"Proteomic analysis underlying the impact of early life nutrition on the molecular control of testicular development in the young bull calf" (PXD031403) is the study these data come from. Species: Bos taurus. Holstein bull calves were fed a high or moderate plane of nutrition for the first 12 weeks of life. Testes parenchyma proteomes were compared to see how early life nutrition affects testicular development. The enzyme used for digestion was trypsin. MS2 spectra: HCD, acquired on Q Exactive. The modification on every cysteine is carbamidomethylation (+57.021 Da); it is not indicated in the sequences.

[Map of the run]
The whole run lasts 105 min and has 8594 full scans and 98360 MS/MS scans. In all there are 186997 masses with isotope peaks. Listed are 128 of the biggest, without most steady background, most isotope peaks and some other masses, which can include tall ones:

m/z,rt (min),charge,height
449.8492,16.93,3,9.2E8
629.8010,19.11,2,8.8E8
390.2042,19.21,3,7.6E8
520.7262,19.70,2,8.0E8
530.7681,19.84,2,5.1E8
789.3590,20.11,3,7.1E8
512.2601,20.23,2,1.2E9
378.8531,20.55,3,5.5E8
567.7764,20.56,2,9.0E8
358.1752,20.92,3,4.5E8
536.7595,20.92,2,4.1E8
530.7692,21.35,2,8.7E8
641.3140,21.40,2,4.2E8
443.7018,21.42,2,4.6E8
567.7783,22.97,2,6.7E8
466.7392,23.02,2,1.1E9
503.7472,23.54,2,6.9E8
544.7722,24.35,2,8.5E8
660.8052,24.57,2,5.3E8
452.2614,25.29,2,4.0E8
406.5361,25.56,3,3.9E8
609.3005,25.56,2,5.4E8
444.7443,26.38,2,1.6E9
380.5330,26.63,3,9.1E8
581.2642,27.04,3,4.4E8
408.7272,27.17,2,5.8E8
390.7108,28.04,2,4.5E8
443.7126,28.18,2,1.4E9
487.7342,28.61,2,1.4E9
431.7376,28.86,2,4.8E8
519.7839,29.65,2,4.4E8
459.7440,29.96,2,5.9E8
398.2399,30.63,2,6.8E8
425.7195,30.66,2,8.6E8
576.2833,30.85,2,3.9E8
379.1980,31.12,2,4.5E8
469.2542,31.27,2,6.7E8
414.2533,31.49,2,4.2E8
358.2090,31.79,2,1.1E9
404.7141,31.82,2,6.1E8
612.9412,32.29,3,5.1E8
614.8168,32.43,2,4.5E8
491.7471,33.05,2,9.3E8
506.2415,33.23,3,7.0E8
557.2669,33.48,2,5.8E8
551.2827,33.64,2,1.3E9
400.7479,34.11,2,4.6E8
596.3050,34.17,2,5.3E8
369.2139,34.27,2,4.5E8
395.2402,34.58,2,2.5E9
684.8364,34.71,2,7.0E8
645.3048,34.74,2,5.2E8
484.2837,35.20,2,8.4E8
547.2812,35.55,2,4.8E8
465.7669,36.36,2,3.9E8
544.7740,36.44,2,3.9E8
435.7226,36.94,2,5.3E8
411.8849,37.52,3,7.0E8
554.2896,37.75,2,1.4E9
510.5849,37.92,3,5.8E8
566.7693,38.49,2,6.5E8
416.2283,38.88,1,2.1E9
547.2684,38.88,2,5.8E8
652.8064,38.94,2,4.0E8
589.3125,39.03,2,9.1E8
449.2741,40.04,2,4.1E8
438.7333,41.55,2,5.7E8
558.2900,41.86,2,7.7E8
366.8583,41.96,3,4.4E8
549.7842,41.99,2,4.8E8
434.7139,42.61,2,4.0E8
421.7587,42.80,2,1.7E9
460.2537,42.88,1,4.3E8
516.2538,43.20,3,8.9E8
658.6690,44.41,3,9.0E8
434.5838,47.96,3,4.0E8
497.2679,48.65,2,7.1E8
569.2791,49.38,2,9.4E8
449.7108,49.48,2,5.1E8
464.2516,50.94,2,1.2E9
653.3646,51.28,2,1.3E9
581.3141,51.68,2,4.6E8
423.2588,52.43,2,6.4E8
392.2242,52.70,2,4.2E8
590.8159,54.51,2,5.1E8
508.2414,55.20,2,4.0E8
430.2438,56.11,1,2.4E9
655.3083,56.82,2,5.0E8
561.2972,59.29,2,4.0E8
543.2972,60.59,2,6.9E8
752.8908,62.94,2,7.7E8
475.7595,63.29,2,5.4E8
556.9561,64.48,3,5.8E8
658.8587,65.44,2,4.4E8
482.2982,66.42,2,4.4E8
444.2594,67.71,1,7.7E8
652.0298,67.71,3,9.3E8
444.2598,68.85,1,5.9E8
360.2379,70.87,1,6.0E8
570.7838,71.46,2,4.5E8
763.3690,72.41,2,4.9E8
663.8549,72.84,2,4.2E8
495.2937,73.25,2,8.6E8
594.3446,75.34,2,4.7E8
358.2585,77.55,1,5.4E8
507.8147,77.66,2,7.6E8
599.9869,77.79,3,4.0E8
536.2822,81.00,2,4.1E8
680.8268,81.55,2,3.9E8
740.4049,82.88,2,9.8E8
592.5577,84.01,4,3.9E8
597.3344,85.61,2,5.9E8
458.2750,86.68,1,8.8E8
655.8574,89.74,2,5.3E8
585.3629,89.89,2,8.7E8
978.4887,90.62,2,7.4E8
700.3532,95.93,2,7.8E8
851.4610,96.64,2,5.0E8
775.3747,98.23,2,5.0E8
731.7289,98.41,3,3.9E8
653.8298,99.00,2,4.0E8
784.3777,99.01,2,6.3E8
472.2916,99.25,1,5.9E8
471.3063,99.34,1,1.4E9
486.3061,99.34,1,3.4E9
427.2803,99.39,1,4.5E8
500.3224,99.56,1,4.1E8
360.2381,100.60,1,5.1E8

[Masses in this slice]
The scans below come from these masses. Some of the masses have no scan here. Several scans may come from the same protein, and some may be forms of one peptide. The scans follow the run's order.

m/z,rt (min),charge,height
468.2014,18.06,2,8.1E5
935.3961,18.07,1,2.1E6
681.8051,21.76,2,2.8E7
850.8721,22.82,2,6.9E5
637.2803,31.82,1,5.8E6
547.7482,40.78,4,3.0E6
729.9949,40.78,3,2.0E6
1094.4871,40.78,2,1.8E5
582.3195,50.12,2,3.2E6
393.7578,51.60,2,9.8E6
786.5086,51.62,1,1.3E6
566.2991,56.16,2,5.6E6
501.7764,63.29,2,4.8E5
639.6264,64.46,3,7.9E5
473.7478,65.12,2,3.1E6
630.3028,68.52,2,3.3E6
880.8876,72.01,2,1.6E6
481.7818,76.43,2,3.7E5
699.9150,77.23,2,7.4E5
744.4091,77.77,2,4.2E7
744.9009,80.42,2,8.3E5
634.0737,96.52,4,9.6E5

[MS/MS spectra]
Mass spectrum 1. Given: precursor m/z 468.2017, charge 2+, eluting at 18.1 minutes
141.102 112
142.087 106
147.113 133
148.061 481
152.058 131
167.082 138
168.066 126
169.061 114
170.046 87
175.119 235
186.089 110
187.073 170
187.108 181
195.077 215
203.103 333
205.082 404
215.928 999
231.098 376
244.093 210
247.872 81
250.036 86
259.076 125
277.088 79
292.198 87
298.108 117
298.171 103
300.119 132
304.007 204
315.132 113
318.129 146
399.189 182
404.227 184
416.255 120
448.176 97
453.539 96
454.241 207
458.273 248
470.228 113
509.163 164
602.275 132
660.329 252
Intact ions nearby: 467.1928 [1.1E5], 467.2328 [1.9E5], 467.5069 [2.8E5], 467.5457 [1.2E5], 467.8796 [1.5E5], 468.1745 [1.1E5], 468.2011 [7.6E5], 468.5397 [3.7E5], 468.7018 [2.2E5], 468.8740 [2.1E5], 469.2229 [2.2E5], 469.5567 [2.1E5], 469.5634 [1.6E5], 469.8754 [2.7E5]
Assignments: y_1 at 148.06, y_2-H2O at 187.07, a_2 at 203.10, y_2 at 205.08, b_2 at 231.10, b_3-H2O at 300.12, int ANE at 315.13, b_3 at 318.13, b_4-H2O at 399.19, y_4 at 448.18, b_5-H2O at 470.23, b_6 at 602.28
Putative peptide: TESVANEGE
Estimated probability: 0.99
Could also be: nothing close
Protein: High mobility group nucleosome-binding domain-containing protein 3 (HMGN3, Q3ZBV4)

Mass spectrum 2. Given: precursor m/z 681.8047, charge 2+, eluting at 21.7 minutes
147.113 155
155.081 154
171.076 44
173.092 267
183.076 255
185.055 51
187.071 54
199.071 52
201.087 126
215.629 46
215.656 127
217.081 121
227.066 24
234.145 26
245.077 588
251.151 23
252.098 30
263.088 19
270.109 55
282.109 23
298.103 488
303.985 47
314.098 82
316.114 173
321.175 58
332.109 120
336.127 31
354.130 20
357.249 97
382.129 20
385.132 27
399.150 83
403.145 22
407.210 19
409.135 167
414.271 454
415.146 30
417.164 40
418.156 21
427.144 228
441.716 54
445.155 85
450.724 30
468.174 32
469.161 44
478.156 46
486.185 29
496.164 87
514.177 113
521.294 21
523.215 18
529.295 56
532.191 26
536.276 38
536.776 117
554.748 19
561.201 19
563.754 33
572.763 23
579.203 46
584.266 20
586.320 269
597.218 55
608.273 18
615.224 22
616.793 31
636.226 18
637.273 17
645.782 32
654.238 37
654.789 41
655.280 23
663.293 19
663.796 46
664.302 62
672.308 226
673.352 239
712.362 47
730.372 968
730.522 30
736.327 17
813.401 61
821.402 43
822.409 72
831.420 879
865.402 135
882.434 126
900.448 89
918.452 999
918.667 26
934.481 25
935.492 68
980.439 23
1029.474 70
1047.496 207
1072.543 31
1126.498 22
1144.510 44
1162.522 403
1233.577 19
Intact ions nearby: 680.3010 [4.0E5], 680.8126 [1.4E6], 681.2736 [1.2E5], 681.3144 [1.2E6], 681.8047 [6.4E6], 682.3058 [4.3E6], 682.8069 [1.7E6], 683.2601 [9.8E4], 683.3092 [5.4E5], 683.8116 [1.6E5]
Assignments: y_1 at 147.11, int GP at 155.08, a_2 at 173.09, b_2-H2O at 183.08, int AD at 187.07, int ES-H2O at 199.07, b_2 at 201.09, int ES at 217.08, int DE-H2O at 227.07, int DE at 245.08, int DGP at 270.11, b_3-H2O at 298.10, int DES-H2O at 314.10, b_3 at 316.11, int DES at 332.11, y_3 at 357.25, int ADES at 403.15, y_9-H2O 2+ at 407.21, y_4 at 414.27, a_4 at 417.16, b_4-H2O at 427.14, b_4 at 445.16, y_10-H2O 2+ at 450.72, b_5-H2O at 514.18, y_5 at 529.30, b_5 at 532.19, y_12-H2O 2+ at 572.76, y_6 at 586.32, y_13-H2O 2+ at 608.27, b_6-H2O at 615.22, y_7 at 673.35, y_8-H2O at 712.36, y_8 at 730.37, y_9 at 831.42, y_10-H2O at 900.45, y_10 at 918.45, y_11-H2O at 1029.47, y_11 at 1047.50, y_12-H2O at 1144.51, y_12 at 1162.52
Putative peptide: EADESTGSGDGPIK
Estimated probability: 0.99
Could also be: nothing close
Protein: Calmegin (CLGN, Q3SYT6)

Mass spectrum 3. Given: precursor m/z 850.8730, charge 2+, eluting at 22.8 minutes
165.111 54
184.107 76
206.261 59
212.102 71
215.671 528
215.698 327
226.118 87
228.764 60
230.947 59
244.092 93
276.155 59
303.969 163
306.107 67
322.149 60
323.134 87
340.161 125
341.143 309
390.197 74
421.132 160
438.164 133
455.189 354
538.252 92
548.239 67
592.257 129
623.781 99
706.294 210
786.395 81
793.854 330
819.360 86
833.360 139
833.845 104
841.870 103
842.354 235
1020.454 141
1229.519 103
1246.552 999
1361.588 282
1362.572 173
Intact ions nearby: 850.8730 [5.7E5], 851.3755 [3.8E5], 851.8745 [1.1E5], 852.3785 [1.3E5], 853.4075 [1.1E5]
Assignments: a_2 at 184.11, b_2 at 212.10, int PQ at 226.12, int QD at 244.09, y_2 at 276.16, b_3-H2O at 322.15, b_3-NH3 at 323.13, b_3 at 340.16, int PQD at 341.14, y_3 at 390.20, b_4-NH3 at 438.16, b_4 at 455.19, y_5 at 592.26, y_11 2+ at 623.78, y_6 at 706.29, y_14 2+ at 793.85, precursor-H2O 2+ at 841.87, precursor-NH3 2+ at 842.35, y_9 at 1020.45, y_11-NH3 at 1229.52, y_11 at 1246.55, y_12 at 1361.59
Putative peptide: NPQDPESNINSDNEK
Estimated probability: 0.99
Could also be: nothing close
Protein: ATP-dependent DNA/RNA helicase DHX36 (DHX36, Q05B79)

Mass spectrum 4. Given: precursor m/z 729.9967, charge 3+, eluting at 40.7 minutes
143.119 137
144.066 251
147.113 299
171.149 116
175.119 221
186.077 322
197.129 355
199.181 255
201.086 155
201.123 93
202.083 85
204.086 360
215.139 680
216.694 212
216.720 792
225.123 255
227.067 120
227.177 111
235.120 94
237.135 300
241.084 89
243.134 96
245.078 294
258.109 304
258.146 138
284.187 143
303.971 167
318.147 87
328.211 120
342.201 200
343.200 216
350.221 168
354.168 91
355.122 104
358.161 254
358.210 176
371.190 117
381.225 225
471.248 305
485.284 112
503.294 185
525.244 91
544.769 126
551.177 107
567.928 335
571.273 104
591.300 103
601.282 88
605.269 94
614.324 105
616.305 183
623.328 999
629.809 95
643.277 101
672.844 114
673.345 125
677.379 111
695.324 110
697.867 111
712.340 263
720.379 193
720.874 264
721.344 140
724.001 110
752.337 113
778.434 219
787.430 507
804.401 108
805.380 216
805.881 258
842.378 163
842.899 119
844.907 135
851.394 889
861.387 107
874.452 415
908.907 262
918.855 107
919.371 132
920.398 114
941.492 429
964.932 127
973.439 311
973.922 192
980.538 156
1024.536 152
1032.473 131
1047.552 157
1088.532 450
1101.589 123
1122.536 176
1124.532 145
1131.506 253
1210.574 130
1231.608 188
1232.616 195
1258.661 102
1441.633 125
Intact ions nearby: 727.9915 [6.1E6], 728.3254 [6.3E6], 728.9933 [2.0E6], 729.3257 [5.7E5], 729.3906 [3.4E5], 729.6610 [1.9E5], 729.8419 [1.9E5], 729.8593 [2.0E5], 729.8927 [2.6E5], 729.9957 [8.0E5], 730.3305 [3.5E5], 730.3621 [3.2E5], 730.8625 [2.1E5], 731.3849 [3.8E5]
Assignments: y_1 at 147.11, y_2-NH3 at 201.12, a_2 at 215.14, b_2-H2O at 225.12, b_2 at 243.13, b_3-H2O at 354.17, int IED at 358.16, y_4-H2O at 485.28, y_4 at 503.29, int PTDEK at 571.27, y_5-NH3 at 601.28, precursor-H2O 3+ at 724.00, y_12 2+ at 752.34, y_6 at 804.40, y_14-H2O 2+ at 842.38, y_14 2+ at 851.39, y_15 2+ at 908.91, y_16 2+ at 973.44, y_9 at 1131.51
Putative peptide: EIEDPTDEKPDDWDERAK
Estimated probability: 0.90
Could also be: nothing close
Protein: Calmegin (CLGN, Q3SYT6)

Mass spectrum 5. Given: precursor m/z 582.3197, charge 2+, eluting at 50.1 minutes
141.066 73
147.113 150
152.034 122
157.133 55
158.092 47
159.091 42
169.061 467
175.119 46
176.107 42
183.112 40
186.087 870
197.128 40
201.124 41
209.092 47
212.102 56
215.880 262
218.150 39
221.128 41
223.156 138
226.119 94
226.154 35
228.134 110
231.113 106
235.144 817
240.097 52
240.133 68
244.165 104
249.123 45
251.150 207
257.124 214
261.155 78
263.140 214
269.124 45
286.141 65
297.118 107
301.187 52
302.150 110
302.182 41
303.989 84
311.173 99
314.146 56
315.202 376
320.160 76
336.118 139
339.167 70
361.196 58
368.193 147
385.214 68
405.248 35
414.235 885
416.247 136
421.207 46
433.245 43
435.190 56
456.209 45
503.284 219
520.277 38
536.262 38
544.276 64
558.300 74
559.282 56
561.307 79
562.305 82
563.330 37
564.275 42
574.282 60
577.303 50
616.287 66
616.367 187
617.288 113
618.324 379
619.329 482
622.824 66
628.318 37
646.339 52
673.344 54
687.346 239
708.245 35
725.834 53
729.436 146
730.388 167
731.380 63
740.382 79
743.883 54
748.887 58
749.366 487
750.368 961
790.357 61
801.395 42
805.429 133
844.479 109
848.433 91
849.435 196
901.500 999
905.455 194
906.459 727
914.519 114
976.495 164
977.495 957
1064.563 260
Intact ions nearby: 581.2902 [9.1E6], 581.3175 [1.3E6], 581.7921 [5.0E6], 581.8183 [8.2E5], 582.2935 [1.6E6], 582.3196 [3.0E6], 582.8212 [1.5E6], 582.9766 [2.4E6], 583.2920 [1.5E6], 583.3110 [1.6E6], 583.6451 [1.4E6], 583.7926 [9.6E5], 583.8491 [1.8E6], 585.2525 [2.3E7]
Assignments: y_1 at 147.11, y_2-NH3 at 201.12, y_2 at 218.15, a_2 at 235.14, b_2 at 263.14, int GDI at 286.14, b_3-H2O at 302.15, y_3 at 315.20, b_3 at 320.16, int YGD at 336.12, y_8-NH3 2+ at 414.24, y_4 at 416.25, b_4 at 435.19, y_5 at 503.28, y_6 at 616.37, y_8 at 844.48, b_8 at 849.44, y_9 at 901.50, y_10 at 1064.56
Putative peptide: VYGDIISTPAK
Estimated probability: 0.99
Could also be: nothing close
Protein: Succinate-semialdehyde dehydrogenase (ALDH5A1, A0AAA9TXM1)
Probable co-eluting peptide: GQAGVM[+15.9949]GFPGPK [z=2] - b_2 at 186.09, y_2 at 244.17, b_3 at 257.12, y_3 at 301.19, b_4 at 314.15, y_7 at 749.37, y_8 at 848.43, y_9 at 905.46, y_10 at 976.50

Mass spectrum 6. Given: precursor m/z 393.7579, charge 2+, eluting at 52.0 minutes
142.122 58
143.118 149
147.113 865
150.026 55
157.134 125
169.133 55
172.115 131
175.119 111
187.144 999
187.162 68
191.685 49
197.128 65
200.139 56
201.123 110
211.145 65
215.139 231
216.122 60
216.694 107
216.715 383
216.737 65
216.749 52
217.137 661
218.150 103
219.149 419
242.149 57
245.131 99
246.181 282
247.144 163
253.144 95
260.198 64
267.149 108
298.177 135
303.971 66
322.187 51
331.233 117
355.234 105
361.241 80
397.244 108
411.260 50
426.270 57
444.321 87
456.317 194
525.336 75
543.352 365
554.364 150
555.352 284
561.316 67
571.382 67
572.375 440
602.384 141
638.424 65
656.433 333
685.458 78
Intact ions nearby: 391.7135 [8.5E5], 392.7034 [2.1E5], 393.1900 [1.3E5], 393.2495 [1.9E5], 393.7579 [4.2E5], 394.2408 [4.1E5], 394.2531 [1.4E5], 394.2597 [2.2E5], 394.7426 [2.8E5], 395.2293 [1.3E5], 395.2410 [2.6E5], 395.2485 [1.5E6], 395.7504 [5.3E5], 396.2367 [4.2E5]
Assignments: y_1 at 147.11, a_2 at 187.14, b_2-H2O at 197.13, y_2-H2O at 200.14, y_2-NH3 at 201.12, b_2 at 215.14, y_2 at 218.15, y_3 at 331.23, int LQL at 355.23, int QLLA at 426.27, y_4 at 444.32, y_5-NH3 at 555.35, y_5 at 572.38, y_6 at 685.46
Putative peptide: TLQLLAK
Estimated probability: 0.99
Could also be: nothing close
Protein: TRAF3 interacting protein 3 (TRAF3IP3, F6RMH4)

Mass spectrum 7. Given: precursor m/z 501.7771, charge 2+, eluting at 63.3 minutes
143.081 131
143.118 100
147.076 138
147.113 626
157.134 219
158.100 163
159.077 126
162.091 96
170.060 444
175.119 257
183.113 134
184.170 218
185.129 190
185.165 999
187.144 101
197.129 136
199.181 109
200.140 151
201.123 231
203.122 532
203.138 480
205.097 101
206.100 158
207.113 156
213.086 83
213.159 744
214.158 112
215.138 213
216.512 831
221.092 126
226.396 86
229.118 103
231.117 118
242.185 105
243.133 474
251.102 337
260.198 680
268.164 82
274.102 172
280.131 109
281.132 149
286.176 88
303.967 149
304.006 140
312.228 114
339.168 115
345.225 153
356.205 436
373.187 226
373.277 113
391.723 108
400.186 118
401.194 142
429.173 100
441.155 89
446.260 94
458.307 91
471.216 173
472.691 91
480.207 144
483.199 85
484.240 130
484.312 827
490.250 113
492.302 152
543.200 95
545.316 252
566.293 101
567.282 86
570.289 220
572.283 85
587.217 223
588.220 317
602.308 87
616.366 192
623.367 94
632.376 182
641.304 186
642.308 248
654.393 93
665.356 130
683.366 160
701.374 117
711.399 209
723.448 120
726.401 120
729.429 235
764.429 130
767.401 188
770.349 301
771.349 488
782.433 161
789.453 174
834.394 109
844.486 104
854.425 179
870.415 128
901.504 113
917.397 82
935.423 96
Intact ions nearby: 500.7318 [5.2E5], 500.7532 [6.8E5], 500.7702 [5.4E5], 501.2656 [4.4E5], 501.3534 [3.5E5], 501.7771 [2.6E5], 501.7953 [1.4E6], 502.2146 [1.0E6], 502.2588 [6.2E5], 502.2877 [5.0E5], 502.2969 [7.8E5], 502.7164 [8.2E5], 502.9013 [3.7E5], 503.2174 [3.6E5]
Assignments: y_1 at 147.11, b_2 at 159.08, y_2-H2O at 242.19, y_2 at 260.20, b_3 at 274.10, y_5 at 616.37, y_7 at 844.49, y_8 at 901.50
Putative peptide: TGDILQDLK
Estimated probability: 0.90
Could also be: nothing close
Protein: DNA 3'-5' helicase (WRN, A0AAA9SD97)
Probable co-eluting peptide: FLHQDIDSSLGIR [z=3] - y_1 at 175.12, y_3 at 345.23, y_4 at 458.31, y_6 at 632.38, b_5 at 641.30

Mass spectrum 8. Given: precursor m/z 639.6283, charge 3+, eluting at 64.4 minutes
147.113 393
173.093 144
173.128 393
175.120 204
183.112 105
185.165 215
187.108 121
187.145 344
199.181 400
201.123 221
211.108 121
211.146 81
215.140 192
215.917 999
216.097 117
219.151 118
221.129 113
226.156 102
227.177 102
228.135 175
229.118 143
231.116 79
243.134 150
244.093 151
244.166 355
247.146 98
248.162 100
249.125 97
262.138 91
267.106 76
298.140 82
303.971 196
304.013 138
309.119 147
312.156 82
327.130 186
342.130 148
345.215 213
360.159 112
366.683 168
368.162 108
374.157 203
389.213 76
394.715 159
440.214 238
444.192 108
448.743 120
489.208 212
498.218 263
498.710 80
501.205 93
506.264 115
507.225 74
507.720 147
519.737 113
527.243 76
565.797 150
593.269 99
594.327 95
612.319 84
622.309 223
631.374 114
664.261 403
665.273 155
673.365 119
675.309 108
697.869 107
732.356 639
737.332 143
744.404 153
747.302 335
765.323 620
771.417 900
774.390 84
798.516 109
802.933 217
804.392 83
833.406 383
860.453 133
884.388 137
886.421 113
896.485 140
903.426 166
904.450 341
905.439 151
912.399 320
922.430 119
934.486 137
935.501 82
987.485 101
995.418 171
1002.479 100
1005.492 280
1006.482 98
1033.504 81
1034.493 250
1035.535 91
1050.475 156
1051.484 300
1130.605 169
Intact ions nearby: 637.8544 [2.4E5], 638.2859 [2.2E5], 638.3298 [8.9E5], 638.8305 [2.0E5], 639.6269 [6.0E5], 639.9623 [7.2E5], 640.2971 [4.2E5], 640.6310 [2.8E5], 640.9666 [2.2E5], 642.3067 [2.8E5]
Assignments: y_1 at 147.11, y_2-H2O at 226.16, y_2 at 244.17, int PED at 342.13, int DFP at 360.16, y_6 2+ at 366.68, b_7-H2O 2+ at 374.16, b_4 at 444.19, b_9-H2O 2+ at 498.22, b_9-NH3 2+ at 498.71, b_5 at 501.21, y_4 at 506.26, b_9 2+ at 507.23, b_11 2+ at 593.27, b_6 at 664.26, y_6 at 732.36, b_7-H2O at 747.30, b_7 at 765.32, y_7 at 833.41, a_8 at 884.39, y_8-H2O at 886.42, y_8 at 904.45, b_8 at 912.40, y_9-H2O at 987.49, b_9-H2O at 995.42, y_9 at 1005.49
Putative peptide: RDDGGYTFTATPEDFPK
Estimated probability: 0.99
Could also be: nothing close
Protein: Transducin beta-like protein 2 (TBL2, Q0P5H6)

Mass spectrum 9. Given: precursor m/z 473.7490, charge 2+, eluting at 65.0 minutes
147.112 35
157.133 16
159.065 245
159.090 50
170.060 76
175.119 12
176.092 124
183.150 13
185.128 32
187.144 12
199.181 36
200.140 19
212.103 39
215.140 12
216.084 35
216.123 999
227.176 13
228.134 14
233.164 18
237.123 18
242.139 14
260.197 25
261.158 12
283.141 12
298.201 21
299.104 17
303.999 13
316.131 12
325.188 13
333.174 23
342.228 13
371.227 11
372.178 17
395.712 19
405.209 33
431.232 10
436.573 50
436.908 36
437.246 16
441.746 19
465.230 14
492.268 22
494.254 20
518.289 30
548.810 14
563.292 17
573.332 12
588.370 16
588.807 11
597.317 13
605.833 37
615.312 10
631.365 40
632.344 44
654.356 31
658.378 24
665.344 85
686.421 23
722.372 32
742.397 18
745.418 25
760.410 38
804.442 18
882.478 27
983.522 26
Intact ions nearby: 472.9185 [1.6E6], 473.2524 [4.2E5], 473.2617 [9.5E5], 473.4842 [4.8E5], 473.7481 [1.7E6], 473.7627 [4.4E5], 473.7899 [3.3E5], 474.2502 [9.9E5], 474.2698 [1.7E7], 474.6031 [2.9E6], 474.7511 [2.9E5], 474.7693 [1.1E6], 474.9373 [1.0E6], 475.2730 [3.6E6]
Assignments: y_1 at 147.11, Imm-W at 159.09, y_2 at 260.20, b_2 at 316.13, y_3-H2O at 371.23, precursor-NH3 2+ at 465.23, y_4 at 518.29, y_5 at 631.37, y_6-H2O at 742.40, y_6 at 760.41
Putative peptide: WEIEELK
Estimated probability: 0.85
Could also be: something unlisted (0.15)
Protein: Calmegin (CLGN, Q3SYT6)

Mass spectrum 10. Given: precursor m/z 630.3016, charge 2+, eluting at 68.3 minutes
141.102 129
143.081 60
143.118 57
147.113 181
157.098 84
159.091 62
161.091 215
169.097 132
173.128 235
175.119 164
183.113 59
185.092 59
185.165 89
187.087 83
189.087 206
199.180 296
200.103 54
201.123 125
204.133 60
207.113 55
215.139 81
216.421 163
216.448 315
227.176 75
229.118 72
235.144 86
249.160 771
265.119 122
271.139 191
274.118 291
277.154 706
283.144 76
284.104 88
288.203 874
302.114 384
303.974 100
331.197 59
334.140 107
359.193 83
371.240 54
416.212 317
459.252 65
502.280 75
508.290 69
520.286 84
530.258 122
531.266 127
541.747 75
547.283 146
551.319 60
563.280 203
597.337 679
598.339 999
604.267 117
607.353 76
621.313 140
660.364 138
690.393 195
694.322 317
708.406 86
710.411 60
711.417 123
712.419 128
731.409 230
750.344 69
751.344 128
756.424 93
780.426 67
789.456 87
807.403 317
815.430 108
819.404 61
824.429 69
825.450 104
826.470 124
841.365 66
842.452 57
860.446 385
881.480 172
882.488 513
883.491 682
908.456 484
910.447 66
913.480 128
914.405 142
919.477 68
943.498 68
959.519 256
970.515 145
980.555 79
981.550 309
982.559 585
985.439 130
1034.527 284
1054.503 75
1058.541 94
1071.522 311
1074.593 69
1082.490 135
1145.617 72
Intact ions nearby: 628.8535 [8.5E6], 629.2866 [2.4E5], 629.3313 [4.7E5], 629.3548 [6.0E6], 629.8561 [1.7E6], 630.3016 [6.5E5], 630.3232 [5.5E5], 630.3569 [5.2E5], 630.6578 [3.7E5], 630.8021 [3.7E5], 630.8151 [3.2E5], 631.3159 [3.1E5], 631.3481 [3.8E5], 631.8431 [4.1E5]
Assignments: y_1 at 147.11, a_2 at 161.09, b_2 at 189.09, b_3-H2O at 334.14, y_3 at 359.19, y_4 at 416.21, y_5 at 563.28, y_6 at 694.32, y_7 at 807.40, y_8 at 908.46, y_9-NH3 at 1054.50, y_9 at 1071.52
Putative peptide: TSYTIMFGPDK
Estimated probability: 0.99
Could also be: nothing close
Protein: Calmegin (CLGN, Q3SYT6)
Probable co-eluting peptide: IYVGNLPPDIR [z=2] - y_1 at 175.12, b_2 at 277.15, y_2 at 288.20, b_5 at 547.28, y_5 at 597.34, y_8 at 881.48, y_9 at 980.56

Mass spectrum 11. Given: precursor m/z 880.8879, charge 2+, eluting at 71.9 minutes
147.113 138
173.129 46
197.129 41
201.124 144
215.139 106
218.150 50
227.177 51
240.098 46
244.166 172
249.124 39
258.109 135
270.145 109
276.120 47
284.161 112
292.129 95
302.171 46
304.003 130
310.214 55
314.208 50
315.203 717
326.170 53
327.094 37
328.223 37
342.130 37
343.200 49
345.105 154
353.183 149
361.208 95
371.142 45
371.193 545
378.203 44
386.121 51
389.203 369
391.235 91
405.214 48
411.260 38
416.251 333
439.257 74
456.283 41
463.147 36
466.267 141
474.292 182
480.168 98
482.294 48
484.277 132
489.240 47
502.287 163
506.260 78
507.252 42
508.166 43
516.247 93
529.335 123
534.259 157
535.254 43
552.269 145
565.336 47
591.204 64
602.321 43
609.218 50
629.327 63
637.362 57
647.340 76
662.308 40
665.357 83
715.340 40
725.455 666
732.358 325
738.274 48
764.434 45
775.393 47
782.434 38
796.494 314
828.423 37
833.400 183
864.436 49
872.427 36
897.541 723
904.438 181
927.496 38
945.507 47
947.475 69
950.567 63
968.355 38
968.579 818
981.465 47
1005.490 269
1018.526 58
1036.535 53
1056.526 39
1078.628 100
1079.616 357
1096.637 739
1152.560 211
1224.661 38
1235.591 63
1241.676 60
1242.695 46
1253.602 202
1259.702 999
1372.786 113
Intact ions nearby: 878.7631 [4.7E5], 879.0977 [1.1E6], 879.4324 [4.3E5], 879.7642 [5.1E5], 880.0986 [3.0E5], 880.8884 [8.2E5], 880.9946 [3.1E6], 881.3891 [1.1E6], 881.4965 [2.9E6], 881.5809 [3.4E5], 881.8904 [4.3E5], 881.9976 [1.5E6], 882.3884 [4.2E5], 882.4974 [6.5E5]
Compared with scan 8, the neutral mass is about 156.10 Da lighter. Recurring here: that scan's y_1, y_2, y_4, y_6, y_7, y_8 and y_9. Shifted by that mass: that scan's b_5 to 345.11 (b_4 here), b_6 to 508.17 (b_5 here), b_7 to 609.22 (b_6 here).
Assignments: y_1 at 147.11, y_2 at 244.17, b_4-H2O at 327.09, b_4 at 345.11, y_3 at 391.24, y_4-NH3 at 489.24, y_4 at 506.26, b_5 at 508.17, b_6-H2O at 591.20, b_6 at 609.22, y_6 at 732.36, b_7-H2O at 738.27, y_7 at 833.40, y_8 at 904.44, y_9 at 1005.49, y_10 at 1152.56, y_11-H2O at 1235.59, y_11 at 1253.60
Putative peptide: DDGGYTFTATPEDFPK
Estimated probability: 0.99
Could also be: nothing close
Protein: Transducin beta-like protein 2 (TBL2, Q0P5H6)
Probable co-eluting peptide: ISSTLYQATAPVLTPAK [z=2] - b_2 at 201.12, y_2 at 218.15, y_3 at 315.20, b_4 at 389.20, y_4 at 416.25, b_5 at 502.29, y_5 at 529.34, y_7 at 725.46, y_8 at 796.49, y_9 at 897.54, y_10 at 968.58, b_10 at 1036.54, y_11 at 1096.64, y_12 at 1259.70, y_13 at 1372.79

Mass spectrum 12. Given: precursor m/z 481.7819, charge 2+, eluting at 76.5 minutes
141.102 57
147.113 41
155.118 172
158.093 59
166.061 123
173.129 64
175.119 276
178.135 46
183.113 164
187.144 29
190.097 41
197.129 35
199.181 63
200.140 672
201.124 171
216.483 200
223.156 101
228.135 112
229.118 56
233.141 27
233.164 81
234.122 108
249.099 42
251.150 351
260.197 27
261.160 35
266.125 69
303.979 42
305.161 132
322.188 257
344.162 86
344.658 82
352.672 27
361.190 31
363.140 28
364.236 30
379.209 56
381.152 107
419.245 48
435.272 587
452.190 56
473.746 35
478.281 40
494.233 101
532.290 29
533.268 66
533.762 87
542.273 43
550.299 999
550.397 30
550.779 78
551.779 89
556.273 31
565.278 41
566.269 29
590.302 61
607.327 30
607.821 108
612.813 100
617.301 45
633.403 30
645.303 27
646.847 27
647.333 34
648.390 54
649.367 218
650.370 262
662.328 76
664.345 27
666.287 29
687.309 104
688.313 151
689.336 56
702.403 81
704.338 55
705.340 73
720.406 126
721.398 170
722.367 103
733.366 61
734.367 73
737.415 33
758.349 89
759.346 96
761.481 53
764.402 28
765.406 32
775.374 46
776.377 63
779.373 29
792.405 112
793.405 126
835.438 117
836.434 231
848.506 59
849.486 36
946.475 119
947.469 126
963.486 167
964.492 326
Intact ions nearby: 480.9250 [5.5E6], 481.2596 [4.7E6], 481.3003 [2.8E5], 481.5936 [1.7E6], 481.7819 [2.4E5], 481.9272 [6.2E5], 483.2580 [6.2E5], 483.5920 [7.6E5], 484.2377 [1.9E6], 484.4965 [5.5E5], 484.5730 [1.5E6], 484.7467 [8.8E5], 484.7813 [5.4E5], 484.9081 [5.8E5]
Assignments: y_1-NH3 at 158.09, y_1 at 175.12, a_2 at 201.12, b_2 at 229.12, y_2-NH3 at 305.16, y_2 at 322.19
Putative peptide: LDKQRFR
Estimated probability: 0.75
Could also be: something unlisted (0.25)
Protein: Testis expressed 15, meiosis and synapsis associated (TEX15, F1MGY6), if the peptide is right
Probable co-eluting peptide: NLLHQDAVDLFR [z=3] - b_2 at 228.14, y_3 at 435.27, b_4 at 478.28, y_4 at 550.30, y_5 at 649.37, y_6 at 720.41, b_7 at 792.41, y_8 at 963.49

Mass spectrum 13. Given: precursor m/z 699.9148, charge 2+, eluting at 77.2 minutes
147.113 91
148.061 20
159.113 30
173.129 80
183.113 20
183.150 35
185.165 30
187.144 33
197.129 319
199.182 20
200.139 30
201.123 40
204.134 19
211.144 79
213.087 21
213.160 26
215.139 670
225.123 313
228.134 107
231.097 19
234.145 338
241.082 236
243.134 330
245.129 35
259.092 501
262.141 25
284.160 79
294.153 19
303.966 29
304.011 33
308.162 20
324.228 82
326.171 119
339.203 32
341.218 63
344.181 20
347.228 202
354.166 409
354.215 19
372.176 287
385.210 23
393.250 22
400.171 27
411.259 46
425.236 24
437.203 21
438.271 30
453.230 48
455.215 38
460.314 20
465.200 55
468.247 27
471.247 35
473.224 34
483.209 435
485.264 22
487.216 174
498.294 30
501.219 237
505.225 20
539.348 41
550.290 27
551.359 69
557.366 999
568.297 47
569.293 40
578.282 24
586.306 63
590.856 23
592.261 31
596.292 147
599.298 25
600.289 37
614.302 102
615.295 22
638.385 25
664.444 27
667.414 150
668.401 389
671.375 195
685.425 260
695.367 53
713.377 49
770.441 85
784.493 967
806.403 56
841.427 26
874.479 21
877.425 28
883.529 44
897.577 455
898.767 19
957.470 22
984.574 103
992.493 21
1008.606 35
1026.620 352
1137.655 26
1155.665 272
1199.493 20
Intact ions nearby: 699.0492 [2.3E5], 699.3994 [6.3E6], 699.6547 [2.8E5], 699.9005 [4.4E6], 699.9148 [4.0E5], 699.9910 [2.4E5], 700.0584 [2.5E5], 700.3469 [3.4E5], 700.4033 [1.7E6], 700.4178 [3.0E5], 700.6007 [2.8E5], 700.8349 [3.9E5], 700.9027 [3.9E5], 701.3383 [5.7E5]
Assignments: y_1 at 147.11, a_2 at 173.13, b_2-H2O at 183.11, b_2 at 201.12, y_2 at 204.13, b_3-H2O at 284.16, b_5-H2O at 498.29, y_11-H2O 2+ at 590.86, y_6 at 671.38, y_7 at 770.44, y_8 at 883.53, y_9 at 984.57
Putative peptide: ISTITLVPEQIGK
Estimated probability: 0.90
Could also be: nothing close
Protein: Target of myb1 like 1 membrane trafficking protein (TOM1L1, F1MY58)

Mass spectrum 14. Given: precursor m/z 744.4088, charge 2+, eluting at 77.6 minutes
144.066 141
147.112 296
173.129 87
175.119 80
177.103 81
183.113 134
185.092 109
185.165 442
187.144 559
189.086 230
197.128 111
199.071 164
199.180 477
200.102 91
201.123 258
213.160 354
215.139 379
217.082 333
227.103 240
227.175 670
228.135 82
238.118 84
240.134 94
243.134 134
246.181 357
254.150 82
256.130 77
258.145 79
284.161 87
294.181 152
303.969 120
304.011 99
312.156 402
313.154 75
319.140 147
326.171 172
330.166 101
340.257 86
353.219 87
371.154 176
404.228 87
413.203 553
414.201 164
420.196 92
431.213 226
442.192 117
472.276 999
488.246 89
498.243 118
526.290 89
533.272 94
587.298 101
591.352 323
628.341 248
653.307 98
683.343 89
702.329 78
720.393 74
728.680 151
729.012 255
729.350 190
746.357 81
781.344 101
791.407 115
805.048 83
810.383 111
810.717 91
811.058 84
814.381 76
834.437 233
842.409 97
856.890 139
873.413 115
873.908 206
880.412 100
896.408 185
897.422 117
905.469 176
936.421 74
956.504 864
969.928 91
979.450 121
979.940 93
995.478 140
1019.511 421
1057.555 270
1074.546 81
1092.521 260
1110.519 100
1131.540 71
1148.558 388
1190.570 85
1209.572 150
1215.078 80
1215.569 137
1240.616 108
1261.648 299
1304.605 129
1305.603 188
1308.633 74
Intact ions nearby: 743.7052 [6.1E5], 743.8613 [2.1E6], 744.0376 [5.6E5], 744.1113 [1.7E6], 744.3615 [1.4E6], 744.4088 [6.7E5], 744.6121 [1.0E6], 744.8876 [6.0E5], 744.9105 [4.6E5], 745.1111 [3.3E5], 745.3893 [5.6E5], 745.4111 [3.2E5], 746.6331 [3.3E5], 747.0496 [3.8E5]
Assignments: y_1 at 147.11, a_2 at 199.18, b_2 at 227.18, y_2 at 294.18, b_3 at 340.26, y_5 at 591.35, y_6 at 720.39, y_7 at 834.44, y_8 at 905.47, y_9 at 1019.51, y_10-NH3 at 1131.54, y_10 at 1148.56, y_11 at 1261.65
Putative peptide: ILIENANEPSIFK
Estimated probability: 0.99
Could also be: nothing close
Protein: Calmegin (CLGN, Q3SYT6)
Probable co-eluting peptide: GFNLTPLNQDELK [z=2] - b_3 at 319.14, b_5 at 533.27, y_8 at 956.50, y_9 at 1057.56

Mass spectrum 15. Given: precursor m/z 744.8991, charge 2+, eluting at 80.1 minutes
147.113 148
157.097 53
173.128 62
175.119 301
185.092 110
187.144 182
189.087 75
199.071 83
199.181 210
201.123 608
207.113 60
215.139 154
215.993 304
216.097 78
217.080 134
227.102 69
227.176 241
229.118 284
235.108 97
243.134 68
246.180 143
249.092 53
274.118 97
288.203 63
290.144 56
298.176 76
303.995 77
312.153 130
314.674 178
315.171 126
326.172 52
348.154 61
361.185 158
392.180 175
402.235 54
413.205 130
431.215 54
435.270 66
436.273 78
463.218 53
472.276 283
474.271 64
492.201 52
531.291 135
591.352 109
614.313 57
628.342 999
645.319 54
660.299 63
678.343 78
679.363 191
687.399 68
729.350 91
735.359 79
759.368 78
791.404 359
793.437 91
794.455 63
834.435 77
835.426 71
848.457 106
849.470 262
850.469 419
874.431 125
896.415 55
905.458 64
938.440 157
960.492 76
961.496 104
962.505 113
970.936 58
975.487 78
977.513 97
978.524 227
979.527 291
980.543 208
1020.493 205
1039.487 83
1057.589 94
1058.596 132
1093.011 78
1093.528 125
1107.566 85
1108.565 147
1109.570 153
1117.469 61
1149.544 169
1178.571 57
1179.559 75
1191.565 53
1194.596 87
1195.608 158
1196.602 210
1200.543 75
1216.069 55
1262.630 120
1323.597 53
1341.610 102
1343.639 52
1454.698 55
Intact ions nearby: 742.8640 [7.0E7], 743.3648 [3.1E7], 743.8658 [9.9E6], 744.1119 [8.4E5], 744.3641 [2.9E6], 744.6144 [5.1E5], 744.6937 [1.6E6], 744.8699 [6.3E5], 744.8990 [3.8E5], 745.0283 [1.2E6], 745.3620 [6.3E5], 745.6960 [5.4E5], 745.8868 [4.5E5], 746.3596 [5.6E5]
Compared with scan 14, the neutral mass is about 0.98 Da heavier. The peaks in common include that scan's b_2, y_1, y_5, y_7 and y_8. Shifted by that mass: that scan's y_9 to 1020.49, y_10 to 1149.54, y_11 to 1262.63.
Assignments: y_1 at 147.11, a_2 at 199.18, b_2 at 227.18, y_5 at 591.35, y_12-H2O 2+ at 679.36, y_7 at 834.44, y_8 at 905.46, y_9 at 1020.49, y_10 at 1149.54, b_11 at 1195.61, b_11 isotope at 1196.60, y_11 at 1262.63
Putative peptide: ILIEN[+0.9840]ANEPSIFK
Estimated probability: 0.80
Could also be: ILIENAN[+0.9840]EPSIFK (0.05); something unlisted (0.15)
Protein: Calmegin (CLGN, Q3SYT6)

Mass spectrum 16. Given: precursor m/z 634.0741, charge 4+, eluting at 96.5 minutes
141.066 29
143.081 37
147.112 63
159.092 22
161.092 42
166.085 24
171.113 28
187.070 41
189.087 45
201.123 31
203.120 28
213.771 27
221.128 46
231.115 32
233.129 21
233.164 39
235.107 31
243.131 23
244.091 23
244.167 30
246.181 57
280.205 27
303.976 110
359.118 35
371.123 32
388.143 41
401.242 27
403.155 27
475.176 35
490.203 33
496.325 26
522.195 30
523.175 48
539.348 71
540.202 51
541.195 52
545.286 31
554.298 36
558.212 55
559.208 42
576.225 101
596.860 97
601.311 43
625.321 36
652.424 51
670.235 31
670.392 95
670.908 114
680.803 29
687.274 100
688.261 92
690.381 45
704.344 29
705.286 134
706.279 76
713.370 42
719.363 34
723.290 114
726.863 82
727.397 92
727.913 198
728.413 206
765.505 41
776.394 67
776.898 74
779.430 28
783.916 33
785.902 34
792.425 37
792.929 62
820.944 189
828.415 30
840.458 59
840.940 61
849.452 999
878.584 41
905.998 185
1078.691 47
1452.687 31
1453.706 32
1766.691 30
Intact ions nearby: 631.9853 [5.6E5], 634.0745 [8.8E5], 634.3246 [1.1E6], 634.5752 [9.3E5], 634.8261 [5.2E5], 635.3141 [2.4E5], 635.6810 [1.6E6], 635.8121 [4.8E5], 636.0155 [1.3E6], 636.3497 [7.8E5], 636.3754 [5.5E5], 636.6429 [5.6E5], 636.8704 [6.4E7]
Assignments: y_1 at 147.11, a_2 at 161.09, int LG at 171.11, int GE at 187.07, b_2 at 189.09, int DQ at 244.09, y_2 at 246.18, int GGED at 359.12, int TNGD at 388.14, b_5 at 475.18, y_4 at 496.33, y_9 2+ at 539.35, b_6-H2O at 558.21, b_6-NH3 at 559.21, b_6 at 576.23, y_10 2+ at 596.86, y_5 at 652.42, y_11 2+ at 670.39, b_7-H2O at 705.29, b_7-NH3 at 706.28, b_7 at 723.29, y_12 2+ at 727.91, y_12 2+ isotope at 728.41, y_6 at 765.51, y_13-NH3 2+ at 783.92, y_13 2+ at 792.43, y_13 2+ isotope at 792.93, y_14 2+ at 820.94, y_15-H2O 2+ at 840.46, y_15-NH3 2+ at 840.94, y_15 2+ at 849.45, y_7 at 878.58, y_16 2+ at 906.00
Putative peptide: STNGDTFLGGEDFDQALLRHIVK
Estimated probability: 0.99
Could also be: nothing close
Protein: Stress-70 protein, mitochondrial (HSPA9, Q3ZCH0)

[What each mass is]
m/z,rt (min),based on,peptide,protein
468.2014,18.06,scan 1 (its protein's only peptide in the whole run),TESVANEGE,HMGN3 (rests on one peptide)
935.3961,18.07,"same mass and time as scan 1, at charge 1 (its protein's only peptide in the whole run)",TESVANEGE,HMGN3 (rests on one peptide)
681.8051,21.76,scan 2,EADESTGSGDGPIK,CLGN
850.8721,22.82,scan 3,NPQDPESNINSDNEK,DHX36
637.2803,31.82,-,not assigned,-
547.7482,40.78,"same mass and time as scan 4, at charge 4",EIEDPTDEKPDDWDERAK,CLGN
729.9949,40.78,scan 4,EIEDPTDEKPDDWDERAK,CLGN
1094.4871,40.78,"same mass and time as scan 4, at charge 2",EIEDPTDEKPDDWDERAK,CLGN
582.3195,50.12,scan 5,VYGDIISTPAK,ALDH5A1
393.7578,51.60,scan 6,TLQLLAK,TRAF3IP3
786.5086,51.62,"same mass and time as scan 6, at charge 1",TLQLLAK,TRAF3IP3
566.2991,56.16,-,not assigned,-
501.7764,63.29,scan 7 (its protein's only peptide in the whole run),TGDILQDLK,WRN (rests on one peptide)
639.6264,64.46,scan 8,RDDGGYTFTATPEDFPK,TBL2
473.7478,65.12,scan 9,WEIEELK,CLGN
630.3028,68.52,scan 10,TSYTIMFGPDK,CLGN
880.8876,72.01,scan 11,DDGGYTFTATPEDFPK,TBL2
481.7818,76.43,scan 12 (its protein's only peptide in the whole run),LDKQRFR (uncertain),"TEX15, if the peptide is right (rests on one peptide)"
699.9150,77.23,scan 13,ISTITLVPEQIGK,TOM1L1
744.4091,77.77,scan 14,ILIENANEPSIFK,CLGN
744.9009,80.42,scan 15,ILIEN[+0.9840]ANEPSIFK (site uncertain),CLGN
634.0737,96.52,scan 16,STNGDTFLGGEDFDQALLRHIVK,HSPA9

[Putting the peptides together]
- Scans 2, 4, 9, 10, 14 and 15: 5 peptides of Calmegin (CLGN, Q3SYT6). These scans cover residues 91-97, 170-180, 262-279, 444-456 and 583-596 of its 606 residues.
- Scans 8 and 11: 2 peptides of Transducin beta-like protein 2 (TBL2, Q0P5H6). These scans cover residues 169-185 of its 446 residues.